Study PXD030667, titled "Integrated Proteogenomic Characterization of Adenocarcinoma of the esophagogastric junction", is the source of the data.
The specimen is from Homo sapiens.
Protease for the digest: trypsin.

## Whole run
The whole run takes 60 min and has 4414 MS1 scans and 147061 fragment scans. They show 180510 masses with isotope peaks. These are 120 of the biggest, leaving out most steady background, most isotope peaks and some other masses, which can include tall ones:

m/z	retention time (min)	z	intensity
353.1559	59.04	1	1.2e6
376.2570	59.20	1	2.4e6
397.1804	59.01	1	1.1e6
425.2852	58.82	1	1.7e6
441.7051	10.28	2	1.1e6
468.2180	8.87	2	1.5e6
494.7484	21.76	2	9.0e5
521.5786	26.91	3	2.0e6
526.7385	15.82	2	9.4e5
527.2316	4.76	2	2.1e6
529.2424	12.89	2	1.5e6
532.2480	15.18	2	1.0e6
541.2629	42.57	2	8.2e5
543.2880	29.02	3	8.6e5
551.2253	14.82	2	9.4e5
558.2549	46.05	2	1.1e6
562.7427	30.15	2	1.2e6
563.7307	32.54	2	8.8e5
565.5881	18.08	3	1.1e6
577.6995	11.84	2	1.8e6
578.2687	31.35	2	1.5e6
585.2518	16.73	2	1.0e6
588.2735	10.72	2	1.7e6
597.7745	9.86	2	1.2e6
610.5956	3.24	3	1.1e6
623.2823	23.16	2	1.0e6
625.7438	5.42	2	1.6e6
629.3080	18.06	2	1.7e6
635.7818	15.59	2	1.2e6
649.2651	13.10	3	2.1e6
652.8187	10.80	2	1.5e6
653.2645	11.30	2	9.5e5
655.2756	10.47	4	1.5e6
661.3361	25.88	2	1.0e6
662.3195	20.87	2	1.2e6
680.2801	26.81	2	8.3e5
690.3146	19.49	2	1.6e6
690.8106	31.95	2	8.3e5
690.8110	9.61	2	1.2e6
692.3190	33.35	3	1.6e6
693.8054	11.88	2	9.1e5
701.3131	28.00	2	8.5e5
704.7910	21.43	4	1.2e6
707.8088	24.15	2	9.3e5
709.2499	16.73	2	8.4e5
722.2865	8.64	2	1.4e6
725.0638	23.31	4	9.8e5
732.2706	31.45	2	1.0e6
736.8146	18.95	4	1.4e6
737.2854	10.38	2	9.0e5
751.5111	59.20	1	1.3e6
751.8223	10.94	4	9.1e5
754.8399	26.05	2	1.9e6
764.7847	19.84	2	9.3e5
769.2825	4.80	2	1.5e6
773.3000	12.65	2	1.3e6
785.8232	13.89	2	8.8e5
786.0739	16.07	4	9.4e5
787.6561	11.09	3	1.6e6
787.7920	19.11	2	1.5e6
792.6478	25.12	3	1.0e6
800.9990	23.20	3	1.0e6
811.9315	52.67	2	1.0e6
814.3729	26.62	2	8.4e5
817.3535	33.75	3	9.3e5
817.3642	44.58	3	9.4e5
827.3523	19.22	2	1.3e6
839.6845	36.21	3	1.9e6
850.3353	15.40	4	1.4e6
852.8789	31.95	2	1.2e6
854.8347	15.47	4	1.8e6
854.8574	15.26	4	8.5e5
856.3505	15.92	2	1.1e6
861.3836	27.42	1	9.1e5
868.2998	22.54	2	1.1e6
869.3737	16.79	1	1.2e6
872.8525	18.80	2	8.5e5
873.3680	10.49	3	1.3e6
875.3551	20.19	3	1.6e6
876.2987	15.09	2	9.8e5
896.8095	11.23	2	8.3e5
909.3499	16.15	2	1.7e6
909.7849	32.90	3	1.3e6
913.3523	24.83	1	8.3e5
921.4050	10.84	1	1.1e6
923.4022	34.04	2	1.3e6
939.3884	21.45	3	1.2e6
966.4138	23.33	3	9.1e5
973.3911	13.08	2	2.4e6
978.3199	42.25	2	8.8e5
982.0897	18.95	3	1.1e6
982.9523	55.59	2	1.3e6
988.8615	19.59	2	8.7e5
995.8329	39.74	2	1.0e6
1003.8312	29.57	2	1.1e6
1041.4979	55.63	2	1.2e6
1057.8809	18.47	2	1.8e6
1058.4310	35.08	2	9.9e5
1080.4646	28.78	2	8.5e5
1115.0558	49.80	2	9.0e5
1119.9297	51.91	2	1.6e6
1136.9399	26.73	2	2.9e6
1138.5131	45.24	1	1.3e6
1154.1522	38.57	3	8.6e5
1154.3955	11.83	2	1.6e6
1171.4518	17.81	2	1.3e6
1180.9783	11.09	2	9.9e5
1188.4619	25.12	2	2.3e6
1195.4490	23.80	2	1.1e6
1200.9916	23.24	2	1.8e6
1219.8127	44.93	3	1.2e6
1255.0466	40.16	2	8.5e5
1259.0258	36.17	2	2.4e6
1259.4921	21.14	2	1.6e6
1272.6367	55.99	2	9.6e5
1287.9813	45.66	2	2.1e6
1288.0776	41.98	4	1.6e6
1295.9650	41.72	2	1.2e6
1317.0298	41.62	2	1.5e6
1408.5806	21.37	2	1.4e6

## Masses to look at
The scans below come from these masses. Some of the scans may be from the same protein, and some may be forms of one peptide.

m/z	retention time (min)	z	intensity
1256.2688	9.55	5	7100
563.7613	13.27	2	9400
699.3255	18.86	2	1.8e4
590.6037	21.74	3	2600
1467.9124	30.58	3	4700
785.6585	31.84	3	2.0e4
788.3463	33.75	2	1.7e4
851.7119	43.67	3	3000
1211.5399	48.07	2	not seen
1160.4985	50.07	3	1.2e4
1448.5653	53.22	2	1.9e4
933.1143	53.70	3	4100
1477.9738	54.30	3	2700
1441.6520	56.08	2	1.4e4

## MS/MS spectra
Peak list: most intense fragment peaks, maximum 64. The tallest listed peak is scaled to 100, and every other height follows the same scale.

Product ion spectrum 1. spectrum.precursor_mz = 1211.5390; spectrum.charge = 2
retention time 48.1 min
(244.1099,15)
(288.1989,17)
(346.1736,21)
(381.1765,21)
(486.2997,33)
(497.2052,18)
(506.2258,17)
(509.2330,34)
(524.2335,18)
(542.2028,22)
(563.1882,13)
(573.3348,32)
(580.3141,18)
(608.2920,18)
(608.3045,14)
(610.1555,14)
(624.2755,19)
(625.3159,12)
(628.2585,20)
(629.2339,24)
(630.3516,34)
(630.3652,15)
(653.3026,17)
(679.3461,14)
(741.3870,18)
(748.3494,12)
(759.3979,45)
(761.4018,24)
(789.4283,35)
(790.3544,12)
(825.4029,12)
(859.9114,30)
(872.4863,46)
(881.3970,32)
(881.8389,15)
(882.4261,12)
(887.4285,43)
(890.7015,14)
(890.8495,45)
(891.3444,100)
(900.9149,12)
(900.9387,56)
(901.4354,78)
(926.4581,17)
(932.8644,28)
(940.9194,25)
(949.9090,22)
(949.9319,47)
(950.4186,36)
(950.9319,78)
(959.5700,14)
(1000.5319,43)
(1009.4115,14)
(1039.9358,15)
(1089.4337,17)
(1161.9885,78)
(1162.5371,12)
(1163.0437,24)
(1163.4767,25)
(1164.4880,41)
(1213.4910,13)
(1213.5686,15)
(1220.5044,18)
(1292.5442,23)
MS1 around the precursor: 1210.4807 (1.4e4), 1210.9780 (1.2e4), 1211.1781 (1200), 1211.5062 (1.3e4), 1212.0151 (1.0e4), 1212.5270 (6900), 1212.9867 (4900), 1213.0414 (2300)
Match: [-17.0265]-QPVSEPPADQVASDMPHS[+79.9663]PTLR
Est. probability: 85%
Protein: BCL-6 corepressor (BCOR, Q6W2J9)
Annotated peaks:
- 288.1989: y2
- 381.1765: int PPAD
- 486.2997: y4
- 506.2258: b5-H2O
- 509.2330: int PPADQ
- 524.2335: b5
- 608.3045: int PPADQV
- 653.3026: y5
- 789.4283: y7-H3PO4
- 790.3544: y6
- 887.4285: y7
- 900.9387: y17-H3PO4^2
- 901.4354: y17-H3PO4^2 M+1
- 940.9194: y17-H2O^2
- 949.9319: y17^2
- 1162.5371: p-H3PO4^2
- 1163.0437: p-H3PO4^2 M+1
- 1220.5044: y10

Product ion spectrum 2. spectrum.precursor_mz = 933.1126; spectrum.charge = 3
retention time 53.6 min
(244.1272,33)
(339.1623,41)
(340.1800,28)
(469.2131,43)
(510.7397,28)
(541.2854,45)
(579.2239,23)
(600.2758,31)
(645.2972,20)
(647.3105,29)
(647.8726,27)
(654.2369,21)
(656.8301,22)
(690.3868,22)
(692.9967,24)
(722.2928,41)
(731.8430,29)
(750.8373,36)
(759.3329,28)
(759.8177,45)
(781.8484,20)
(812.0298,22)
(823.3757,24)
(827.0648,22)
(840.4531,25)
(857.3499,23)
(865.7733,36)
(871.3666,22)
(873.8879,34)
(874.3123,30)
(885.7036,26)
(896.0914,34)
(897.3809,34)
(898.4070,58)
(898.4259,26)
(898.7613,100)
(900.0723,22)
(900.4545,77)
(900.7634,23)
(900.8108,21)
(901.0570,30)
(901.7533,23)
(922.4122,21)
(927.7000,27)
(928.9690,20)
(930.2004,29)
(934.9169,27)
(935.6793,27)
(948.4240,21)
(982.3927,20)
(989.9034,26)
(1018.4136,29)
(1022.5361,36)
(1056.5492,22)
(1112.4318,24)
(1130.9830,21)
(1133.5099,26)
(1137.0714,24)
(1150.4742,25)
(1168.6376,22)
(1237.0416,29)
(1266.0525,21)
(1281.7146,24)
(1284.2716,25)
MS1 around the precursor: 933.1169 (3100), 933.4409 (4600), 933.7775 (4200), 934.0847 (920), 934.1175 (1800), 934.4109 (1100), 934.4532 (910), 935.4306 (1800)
Match: LPEPSVLSEVTKPPPC[+57.0215]LENSS[+79.9663]PPSR
Est. probability: 35%
Other contenders: LPEPSVLSEVTKPPPC[+57.0215]LENS[+79.9663]SPPSR - 15%; LPEPSVLSEVTKPPPC[+57.0215]LENSSPPS[+79.9663]R - 5%
Too few site-determining ions to place the modification firmly.
Protein: Isoform 3 of Protein phosphatase 1 regulatory subunit 12C (PPP1R12C, Q9BZL4-3) (or a close relative), if the peptide is right
Annotated peaks for the leading candidate:
- 340.1800: b3
- 759.3329: y13^2
- 823.3757: y14^2
- 873.8879: y15^2
- 900.4545: p-H3PO4^3

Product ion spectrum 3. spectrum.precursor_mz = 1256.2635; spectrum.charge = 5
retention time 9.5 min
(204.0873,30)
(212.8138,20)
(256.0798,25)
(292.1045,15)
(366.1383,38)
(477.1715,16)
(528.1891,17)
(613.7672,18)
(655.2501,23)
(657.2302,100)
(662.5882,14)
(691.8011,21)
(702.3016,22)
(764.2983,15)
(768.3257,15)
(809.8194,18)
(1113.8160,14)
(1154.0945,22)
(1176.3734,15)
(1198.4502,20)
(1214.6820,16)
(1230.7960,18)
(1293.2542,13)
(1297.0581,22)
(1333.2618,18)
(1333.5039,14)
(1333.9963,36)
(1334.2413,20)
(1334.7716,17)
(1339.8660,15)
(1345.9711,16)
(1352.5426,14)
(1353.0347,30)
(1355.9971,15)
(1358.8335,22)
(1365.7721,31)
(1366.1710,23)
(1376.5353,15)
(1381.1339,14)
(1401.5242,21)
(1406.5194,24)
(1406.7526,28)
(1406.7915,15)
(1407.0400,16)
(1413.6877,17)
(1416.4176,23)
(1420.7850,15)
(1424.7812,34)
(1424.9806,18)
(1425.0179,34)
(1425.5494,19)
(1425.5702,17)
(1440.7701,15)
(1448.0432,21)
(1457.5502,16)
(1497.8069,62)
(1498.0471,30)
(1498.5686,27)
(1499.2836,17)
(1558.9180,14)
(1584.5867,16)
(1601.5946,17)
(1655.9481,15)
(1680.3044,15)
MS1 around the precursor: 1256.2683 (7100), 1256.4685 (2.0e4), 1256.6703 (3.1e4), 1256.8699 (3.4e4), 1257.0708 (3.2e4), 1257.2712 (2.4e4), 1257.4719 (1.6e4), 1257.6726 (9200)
Match: unidentified

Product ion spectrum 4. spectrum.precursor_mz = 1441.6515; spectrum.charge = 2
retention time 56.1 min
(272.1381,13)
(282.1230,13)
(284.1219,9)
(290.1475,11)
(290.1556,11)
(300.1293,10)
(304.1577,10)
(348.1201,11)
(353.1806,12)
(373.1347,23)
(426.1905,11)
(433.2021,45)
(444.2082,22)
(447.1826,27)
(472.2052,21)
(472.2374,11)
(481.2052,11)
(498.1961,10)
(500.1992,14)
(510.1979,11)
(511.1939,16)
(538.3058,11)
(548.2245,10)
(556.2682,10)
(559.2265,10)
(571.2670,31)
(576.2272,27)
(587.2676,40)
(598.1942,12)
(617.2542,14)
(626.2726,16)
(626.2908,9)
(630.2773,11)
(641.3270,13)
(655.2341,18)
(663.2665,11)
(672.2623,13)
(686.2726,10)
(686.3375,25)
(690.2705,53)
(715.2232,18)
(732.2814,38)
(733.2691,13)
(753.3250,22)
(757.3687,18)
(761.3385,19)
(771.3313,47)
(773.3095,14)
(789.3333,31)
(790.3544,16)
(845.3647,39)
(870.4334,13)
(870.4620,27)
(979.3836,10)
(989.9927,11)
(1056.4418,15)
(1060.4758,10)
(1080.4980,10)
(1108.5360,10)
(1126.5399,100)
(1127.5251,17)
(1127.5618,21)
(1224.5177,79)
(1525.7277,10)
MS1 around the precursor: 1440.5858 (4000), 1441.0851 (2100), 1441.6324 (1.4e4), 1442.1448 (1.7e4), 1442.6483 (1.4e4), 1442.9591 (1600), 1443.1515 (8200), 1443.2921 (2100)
Match: M[+15.9949]VAEEGGVPADEVILVELY[+79.9663]PS[+79.9663]GFQR with an M+1 precursor
Est. probability: 25%
Other contenders: M[+15.9949]VAEEGGVPADEVILVELY[+79.9663]PS[+79.9663]GFQ[+0.9840]R - 5%
A deamidated peptide is hard to tell from a heavier isotope of the unmodified one.
Protein: Ubiquitin carboxyl-terminal hydrolase 43 (USP43, Q70EL4), if the peptide is right
Annotated peaks for the leading candidate:
- 290.1556: a3
- 300.1293: b3-H2O
- 447.1826: b4
- 576.2272: b5
- 626.2726: b7-CH4SO
- 672.2623: b7-H2O
- 690.2705: b7
- 761.3385: a8
- 771.3313: b8-H2O
- 789.3333: b8

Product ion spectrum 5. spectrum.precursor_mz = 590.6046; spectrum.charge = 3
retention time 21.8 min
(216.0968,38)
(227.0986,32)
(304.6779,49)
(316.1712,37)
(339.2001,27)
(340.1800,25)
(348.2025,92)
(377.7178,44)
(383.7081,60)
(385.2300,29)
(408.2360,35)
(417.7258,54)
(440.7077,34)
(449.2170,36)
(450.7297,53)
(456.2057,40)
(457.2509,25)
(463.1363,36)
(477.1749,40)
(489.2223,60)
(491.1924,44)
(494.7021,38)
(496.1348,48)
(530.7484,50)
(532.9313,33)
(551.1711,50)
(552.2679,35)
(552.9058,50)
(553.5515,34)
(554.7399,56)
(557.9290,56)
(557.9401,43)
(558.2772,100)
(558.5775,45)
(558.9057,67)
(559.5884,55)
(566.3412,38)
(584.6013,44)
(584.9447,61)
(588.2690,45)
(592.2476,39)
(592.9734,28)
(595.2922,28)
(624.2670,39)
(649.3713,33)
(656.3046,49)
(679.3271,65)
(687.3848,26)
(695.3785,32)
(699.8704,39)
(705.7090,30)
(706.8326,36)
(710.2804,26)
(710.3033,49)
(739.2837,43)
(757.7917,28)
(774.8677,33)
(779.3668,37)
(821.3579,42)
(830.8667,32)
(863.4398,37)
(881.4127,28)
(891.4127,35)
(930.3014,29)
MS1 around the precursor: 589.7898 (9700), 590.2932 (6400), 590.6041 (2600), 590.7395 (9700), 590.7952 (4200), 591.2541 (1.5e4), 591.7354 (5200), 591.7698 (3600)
Match: KRPEPSSDYDLS[+79.9663]PAK
Est. probability: 95%
Protein: BCL-6 corepressor (BCOR, Q6W2J9)
Annotated peaks:
- 304.6779: b5^2
- 440.7077: b8-NH3^2
- 449.2170: b8^2
- 489.2223: y9-H3PO4^2
- 494.7021: y8^2
- 530.7484: b9^2
- 557.9401: p-H3PO4^3
- 584.6013: p-H2O^3
- 588.2690: b10^2
- 595.2922: y5
- 679.3271: b12-H3PO4^2
- 695.3785: b6
- 710.3033: y6
- 821.3579: y14^2

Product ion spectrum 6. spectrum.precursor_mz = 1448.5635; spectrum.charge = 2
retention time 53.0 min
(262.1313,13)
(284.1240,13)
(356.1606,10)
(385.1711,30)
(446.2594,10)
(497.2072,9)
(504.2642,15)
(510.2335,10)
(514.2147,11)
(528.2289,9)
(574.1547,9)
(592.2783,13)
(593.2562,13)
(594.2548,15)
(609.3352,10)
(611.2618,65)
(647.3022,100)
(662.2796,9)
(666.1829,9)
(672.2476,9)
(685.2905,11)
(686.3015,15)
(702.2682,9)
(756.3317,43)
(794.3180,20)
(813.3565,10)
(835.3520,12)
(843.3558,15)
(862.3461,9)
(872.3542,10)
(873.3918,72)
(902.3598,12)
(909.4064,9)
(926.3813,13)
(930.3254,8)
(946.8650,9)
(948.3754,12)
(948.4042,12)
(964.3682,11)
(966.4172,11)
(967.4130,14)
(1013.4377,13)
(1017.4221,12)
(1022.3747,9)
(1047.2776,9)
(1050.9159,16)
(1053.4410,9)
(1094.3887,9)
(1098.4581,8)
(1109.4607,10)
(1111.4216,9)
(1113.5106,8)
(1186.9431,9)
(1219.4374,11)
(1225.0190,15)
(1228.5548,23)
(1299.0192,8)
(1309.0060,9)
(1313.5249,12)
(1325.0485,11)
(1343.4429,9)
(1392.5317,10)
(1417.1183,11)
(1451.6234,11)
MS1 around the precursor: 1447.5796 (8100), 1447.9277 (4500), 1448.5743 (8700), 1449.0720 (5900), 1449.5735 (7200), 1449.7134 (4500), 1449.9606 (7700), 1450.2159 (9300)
Match: DHGFEVASTS[+79.9663]PEDESPGSNPEPDATPF
Est. probability: 65%
Other contenders: DHGFEVASTSPEDES[+79.9663]PGSNPEPDATPF - 15%; DHGFEVAST[+79.9663]SPEDESPGSNPEPDATPF - 10%
Too few site-determining ions to place the modification firmly.
Protein: Caspase-9 (CASP9, P55211)
Annotated peaks for the leading candidate:
- 284.1240: int PDA
- 385.1711: int PDAT
- 611.2618: int PEPDAT
- 647.3022: y6
- 685.2905: b6
- 756.3317: b7
- 843.3558: b8
- 873.3918: y8
- 1013.4377: b10-H3PO4
- 1111.4216: b10
- 1228.5548: y12
- 1309.0060: b25-NH3^2

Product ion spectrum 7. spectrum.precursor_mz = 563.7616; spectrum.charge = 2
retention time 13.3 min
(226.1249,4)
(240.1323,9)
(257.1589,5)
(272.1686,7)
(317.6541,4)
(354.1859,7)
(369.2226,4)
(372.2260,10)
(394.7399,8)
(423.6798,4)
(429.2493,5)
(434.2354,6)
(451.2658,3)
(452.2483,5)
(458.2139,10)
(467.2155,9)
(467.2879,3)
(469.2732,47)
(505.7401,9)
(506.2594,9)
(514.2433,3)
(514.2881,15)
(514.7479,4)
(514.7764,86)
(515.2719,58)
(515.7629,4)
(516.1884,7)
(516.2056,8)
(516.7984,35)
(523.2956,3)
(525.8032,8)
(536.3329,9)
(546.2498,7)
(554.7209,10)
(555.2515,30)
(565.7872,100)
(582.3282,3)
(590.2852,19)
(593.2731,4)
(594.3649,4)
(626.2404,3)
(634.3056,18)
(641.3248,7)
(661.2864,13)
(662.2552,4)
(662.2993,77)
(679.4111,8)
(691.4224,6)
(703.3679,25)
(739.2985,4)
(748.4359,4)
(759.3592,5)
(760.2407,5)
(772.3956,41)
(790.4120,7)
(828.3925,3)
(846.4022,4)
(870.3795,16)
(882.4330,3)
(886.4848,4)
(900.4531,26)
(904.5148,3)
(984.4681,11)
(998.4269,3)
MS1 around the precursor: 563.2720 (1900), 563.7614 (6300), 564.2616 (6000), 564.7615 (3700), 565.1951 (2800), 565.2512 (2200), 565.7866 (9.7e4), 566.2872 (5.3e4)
Match: KQS[+79.9663]LSDVNR
Est. probability: 99%
Protein: Poly(A) polymerase gamma (PAPOLG, Q9BWT3)
Annotated peaks:
- 240.1323: b2-NH3
- 257.1589: b2
- 514.7764: p-H3PO4^2
- 555.2515: p-NH3^2
- 590.2852: y5
- 641.3248: b6-H3PO4
- 703.3679: y6
- 739.2985: b6
- 772.3956: y7-H3PO4
- 900.4531: y8-H3PO4
- 998.4269: y8

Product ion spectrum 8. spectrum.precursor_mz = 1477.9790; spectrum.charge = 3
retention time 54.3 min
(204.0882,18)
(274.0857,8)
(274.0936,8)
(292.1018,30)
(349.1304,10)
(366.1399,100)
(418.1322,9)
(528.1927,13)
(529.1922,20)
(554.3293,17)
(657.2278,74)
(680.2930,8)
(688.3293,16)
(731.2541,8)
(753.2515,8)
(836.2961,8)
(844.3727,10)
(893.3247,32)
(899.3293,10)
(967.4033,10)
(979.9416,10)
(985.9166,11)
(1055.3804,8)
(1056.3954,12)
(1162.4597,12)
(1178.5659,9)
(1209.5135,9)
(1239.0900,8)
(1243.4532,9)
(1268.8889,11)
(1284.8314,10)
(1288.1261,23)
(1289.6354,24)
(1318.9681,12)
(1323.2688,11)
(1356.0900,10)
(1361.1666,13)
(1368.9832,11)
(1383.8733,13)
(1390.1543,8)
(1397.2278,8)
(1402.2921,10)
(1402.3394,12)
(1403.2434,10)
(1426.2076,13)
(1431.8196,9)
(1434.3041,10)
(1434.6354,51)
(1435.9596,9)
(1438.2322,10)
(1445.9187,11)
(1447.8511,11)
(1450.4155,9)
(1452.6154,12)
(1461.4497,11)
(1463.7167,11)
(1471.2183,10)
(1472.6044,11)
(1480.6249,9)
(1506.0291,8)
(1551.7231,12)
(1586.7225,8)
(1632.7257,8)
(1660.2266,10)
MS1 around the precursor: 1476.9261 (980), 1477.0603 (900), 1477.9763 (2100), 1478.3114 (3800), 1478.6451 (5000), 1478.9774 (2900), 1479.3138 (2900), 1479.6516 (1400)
Match: unidentified

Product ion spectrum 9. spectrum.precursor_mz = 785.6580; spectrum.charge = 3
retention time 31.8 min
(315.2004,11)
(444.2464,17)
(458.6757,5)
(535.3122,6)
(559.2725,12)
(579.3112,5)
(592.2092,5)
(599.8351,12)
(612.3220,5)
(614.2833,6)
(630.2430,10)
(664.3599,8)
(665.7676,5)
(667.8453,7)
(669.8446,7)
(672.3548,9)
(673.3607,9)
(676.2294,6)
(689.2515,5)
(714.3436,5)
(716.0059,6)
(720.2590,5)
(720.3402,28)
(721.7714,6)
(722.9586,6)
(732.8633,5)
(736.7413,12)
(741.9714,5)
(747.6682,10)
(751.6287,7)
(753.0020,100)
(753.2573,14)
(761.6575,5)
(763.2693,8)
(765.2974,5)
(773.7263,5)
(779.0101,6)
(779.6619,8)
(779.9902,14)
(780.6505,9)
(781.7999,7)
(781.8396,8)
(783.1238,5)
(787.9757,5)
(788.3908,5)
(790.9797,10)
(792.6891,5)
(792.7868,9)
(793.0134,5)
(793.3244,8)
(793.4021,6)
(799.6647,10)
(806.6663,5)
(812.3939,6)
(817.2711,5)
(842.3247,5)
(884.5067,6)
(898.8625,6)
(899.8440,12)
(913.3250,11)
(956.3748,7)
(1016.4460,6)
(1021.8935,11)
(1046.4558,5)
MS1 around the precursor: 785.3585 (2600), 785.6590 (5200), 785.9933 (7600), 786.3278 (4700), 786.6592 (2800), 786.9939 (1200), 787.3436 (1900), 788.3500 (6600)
Match: no confident match

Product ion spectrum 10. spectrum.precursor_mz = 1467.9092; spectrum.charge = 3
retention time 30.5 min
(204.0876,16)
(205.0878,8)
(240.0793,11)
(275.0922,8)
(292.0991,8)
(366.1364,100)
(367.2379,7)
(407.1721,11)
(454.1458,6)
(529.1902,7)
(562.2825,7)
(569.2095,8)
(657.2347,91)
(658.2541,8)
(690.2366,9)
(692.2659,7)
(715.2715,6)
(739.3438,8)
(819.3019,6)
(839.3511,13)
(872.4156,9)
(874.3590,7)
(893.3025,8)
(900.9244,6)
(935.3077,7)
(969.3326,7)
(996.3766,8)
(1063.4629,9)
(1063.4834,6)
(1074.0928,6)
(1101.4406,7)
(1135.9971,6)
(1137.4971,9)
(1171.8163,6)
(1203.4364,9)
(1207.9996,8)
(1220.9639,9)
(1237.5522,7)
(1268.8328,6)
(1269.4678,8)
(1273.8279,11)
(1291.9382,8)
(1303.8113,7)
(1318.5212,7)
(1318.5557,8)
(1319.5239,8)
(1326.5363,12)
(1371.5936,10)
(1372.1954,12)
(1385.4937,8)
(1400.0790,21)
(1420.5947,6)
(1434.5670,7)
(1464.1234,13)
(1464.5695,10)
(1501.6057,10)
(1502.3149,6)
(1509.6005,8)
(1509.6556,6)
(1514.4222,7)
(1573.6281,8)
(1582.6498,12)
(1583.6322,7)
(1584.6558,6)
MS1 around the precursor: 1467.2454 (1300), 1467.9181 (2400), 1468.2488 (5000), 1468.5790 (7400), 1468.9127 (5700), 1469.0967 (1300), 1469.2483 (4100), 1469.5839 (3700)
Match: no peptide assigned

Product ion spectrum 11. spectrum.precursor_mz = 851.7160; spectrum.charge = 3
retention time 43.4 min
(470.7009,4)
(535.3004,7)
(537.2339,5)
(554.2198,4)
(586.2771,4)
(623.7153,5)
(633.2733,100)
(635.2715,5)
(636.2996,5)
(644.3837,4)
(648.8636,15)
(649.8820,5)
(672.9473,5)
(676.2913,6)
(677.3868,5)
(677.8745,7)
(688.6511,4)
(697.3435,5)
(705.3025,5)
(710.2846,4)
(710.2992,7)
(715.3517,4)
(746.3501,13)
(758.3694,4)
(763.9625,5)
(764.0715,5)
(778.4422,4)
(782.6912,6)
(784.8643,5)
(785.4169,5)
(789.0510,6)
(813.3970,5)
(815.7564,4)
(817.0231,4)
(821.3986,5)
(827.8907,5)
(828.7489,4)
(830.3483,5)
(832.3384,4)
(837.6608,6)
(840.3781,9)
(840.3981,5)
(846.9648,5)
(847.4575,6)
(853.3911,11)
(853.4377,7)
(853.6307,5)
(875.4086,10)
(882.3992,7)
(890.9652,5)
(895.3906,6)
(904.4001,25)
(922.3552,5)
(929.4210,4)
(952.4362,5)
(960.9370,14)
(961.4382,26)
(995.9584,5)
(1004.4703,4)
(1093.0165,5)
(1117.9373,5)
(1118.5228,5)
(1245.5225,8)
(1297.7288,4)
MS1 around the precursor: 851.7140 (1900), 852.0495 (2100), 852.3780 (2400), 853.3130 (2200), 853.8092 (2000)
Match: EGHALGGGMEADGPASLQELPPS[+79.9663]PR
Est. probability: 60%
Protein: F-box only protein 50 (NCCRP1, Q6ZVX7), if the peptide is right
Annotated peaks:
- 535.3004: y5-H3PO4
- 554.2198: b12-H2O^2
- 633.2733: y5
- 710.2992: b16-H2O^2
- 746.3501: y6
- 875.4086: y7
- 895.3906: b19-H2O^2
- 904.4001: b19^2
- 929.4210: y17-NH3^2
- 952.4362: b20-NH3^2
- 960.9370: b20^2
- 961.4382: b20^2 M+1

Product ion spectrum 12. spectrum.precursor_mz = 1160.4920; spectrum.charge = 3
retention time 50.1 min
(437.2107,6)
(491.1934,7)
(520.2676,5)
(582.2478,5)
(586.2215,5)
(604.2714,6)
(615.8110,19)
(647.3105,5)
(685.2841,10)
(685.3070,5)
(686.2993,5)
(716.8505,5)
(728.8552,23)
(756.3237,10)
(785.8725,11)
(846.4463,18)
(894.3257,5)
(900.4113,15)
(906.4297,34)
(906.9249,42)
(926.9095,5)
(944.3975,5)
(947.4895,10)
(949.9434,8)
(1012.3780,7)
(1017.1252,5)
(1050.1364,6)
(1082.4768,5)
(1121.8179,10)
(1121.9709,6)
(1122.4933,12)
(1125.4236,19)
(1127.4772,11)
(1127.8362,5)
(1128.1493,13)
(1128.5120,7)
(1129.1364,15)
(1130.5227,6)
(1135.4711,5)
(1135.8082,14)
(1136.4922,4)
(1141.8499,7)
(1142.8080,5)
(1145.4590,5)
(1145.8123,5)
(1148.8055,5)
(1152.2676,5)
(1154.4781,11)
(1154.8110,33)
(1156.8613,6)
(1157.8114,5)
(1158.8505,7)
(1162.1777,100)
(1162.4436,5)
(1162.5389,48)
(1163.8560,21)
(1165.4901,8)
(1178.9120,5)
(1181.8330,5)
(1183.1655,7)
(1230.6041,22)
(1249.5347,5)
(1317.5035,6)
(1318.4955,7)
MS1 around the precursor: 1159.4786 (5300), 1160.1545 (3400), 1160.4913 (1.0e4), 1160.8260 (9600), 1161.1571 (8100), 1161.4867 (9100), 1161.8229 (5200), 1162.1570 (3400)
Match: DHGFEVASTS[+79.9663]PEDESPGSNPEPDATPFQEGLR
Est. probability: 75%
Other contenders: DHGFEVAS[+79.9663]TSPEDESPGSNPEPDATPFQEGLR - 5%
Too few site-determining ions to place the modification firmly.
Protein: Caspase-9 (CASP9, P55211), if the peptide is right
Annotated peaks for the leading candidate:
- 582.2478: int PGSNPE
- 586.2215: b5
- 615.8110: y11^2
- 685.2841: b6
- 728.8552: y13^2
- 756.3237: b7
- 785.8725: y14^2
- 846.4463: y7
- 906.4297: y17^2
- 906.9249: y17^2 M+1
- 944.3975: b9
- 947.4895: y8
- 949.9434: y18^2
- 1012.3780: b19^2
- 1125.4236: b21^2
- 1127.4772: y21-H2O^2
- 1127.8362: p-H3PO4^3
- 1136.4922: y21^2
- 1154.4781: p-H2O^3
- 1154.8110: p-NH3^3
- 1230.6041: y11
- 1317.5035: b25^2

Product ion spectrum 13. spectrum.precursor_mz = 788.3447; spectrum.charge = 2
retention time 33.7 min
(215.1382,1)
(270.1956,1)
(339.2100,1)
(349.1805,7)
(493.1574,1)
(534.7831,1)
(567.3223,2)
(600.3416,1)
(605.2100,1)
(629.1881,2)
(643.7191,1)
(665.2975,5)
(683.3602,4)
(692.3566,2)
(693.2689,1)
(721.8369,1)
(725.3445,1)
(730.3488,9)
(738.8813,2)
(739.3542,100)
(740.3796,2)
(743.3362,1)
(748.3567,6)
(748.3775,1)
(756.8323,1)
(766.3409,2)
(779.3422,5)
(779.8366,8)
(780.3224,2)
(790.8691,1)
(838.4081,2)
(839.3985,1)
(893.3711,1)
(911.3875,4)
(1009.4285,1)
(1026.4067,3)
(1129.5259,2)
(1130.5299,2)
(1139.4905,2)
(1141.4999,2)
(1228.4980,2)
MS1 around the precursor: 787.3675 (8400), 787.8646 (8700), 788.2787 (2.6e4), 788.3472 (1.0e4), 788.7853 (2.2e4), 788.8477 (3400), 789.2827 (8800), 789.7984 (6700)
Match: RLS[+79.9663]LDSSC[+57.0215]LDSSR
Est. probability: 90%
Protein: Poly(A) polymerase gamma (PAPOLG, Q9BWT3)
Annotated peaks:
- 339.2100: b3-H3PO4
- 349.1805: y3
- 567.3223: b5-H3PO4
- 665.2975: b5
- 739.3542: p-H3PO4^2
- 779.3422: p-H2O^2
- 893.3711: y8-H2O
- 911.3875: y8
- 1026.4067: y9
- 1129.5259: b10-H3PO4
- 1139.4905: y10

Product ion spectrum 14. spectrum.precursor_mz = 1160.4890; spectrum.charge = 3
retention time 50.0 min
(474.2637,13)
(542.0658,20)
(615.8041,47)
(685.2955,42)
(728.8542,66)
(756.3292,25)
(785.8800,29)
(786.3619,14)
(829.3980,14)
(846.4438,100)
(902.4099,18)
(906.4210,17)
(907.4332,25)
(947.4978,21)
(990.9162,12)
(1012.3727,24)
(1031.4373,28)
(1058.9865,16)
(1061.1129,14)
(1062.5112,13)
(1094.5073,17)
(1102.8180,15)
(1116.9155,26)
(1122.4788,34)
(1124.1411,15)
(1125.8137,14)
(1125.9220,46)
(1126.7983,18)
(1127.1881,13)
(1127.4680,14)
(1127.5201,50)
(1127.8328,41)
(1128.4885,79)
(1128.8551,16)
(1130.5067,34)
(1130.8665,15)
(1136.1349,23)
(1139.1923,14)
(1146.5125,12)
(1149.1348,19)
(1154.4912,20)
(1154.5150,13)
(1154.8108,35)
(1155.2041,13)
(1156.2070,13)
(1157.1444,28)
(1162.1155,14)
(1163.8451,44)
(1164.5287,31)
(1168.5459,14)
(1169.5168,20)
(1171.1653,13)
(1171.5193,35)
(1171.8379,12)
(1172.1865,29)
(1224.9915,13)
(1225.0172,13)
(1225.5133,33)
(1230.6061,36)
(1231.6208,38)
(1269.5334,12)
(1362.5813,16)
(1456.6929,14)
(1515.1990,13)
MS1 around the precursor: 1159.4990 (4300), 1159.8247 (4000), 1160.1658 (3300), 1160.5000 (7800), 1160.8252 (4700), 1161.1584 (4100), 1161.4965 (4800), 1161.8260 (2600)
Match: DHGFEVASTSPEDES[+79.9663]PGSNPEPDATPFQEGLR
Est. probability: 80%
Other contenders: DHGFEVASTS[+79.9663]PEDESPGSNPEPDATPFQEGLR - 5%
Too few site-determining ions to place the modification firmly.
Protein: Caspase-9 (CASP9, P55211)
Annotated peaks for the leading candidate:
- 474.2637: y4
- 615.8041: y11^2
- 685.2955: b6
- 728.8542: y13^2
- 756.3292: b7
- 785.8800: y14^2
- 829.3980: y15^2
- 846.4438: y7
- 906.4210: y17^2
- 947.4978: y8
- 1012.3727: b19^2
- 1031.4373: b10
- 1116.9155: b21-NH3^2
- 1127.5201: y21-H3PO4^2
- 1127.8328: p-H3PO4^3
- 1128.4885: b11
- 1154.4912: p-H2O^3
- 1154.8108: p-NH3^3
- 1225.0172: y22^2
- 1225.5133: y22^2 M+1
- 1230.6061: y11
- 1362.5813: y25^2
- 1456.6929: y13

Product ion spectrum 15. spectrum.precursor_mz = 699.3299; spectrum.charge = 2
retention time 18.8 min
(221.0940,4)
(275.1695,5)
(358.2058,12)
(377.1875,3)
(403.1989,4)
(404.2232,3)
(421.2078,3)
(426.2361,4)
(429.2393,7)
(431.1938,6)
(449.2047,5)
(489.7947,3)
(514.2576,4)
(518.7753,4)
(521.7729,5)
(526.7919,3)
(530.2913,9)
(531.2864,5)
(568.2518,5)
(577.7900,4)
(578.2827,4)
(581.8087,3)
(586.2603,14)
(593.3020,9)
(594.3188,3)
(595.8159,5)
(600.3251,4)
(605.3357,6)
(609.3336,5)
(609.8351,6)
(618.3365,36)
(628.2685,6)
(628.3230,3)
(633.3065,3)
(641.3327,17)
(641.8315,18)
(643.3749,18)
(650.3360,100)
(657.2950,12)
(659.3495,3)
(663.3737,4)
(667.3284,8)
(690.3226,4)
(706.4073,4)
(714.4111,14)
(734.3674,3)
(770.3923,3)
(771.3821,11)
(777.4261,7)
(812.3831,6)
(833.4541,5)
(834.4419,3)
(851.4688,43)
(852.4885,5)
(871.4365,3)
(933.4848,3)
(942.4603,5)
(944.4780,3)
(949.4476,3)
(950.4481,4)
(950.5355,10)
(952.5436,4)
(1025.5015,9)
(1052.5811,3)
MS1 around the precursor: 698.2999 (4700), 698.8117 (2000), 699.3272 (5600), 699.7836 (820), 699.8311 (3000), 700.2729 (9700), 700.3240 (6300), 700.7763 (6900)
Match: FLS[+79.9663]VTLVFPS[+79.9663]K
Est. probability: 90%
Protein: Ubiquitin carboxyl-terminal hydrolase 43 (USP43, Q70EL4)
Annotated peaks:
- 377.1875: y6-NH3^2
- 530.2913: b5-H3PO4
- 628.2685: b5
- 643.3749: b6-H3PO4
- 650.3360: p-H3PO4^2
- 657.2950: y5
- 690.3226: p-H2O^2
- 770.3923: y6
- 871.4365: y7

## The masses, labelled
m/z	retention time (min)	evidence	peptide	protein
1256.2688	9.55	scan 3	not assigned	-
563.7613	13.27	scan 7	KQS[+79.9663]LSDVNR	PAPOLG
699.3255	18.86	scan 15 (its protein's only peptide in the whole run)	FLS[+79.9663]VTLVFPS[+79.9663]K	USP43 (rests on one peptide)
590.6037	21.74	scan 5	KRPEPSSDYDLS[+79.9663]PAK	BCOR
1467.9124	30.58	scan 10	not assigned	-
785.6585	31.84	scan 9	not assigned	-
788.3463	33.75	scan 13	RLS[+79.9663]LDSSC[+57.0215]LDSSR	PAPOLG
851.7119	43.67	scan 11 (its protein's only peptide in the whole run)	EGHALGGGMEADGPASLQELPPS[+79.9663]PR (uncertain)	NCCRP1, if the peptide is right (rests on one peptide)
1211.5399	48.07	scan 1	[-17.0265]-QPVSEPPADQVASDMPHS[+79.9663]PTLR	BCOR
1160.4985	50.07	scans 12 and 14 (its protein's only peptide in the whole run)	DHGFEVASTSPEDES[+79.9663]PGSNPEPDATPFQEGLR (site uncertain)	CASP9 (rests on one peptide)
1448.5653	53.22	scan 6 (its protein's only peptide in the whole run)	DHGFEVASTS[+79.9663]PEDESPGSNPEPDATPF (site uncertain)	CASP9 (rests on one peptide)
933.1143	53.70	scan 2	LPEPSVLSEVTKPPPC[+57.0215]LENSS[+79.9663]PPSR (only a guess)	PPP1R12C (or a close relative), if the peptide is right
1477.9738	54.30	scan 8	not assigned	-
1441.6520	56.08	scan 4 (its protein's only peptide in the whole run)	M[+15.9949]VAEEGGVPADEVILVELY[+79.9663]PS[+79.9663]GFQR with an M+1 precursor (only a guess)	USP43, if the peptide is right (rests on one peptide)

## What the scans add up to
- Scans 1 and 5: 2 peptides of BCL-6 corepressor (BCOR, Q6W2J9). These scans cover residues 1110-1131 and 1399-1413 of its 1755 residues.
- Scans 6 and 14: 2 peptides of Caspase-9 (CASP9, P55211). These scans cover residues 293-324 of its 416 residues. Scan 12 may belong here too.
- Scans 7 and 13: 2 peptides of Poly(A) polymerase gamma (PAPOLG, Q9BWT3). These scans cover residues 506-514 and 523-535 of its 736 residues.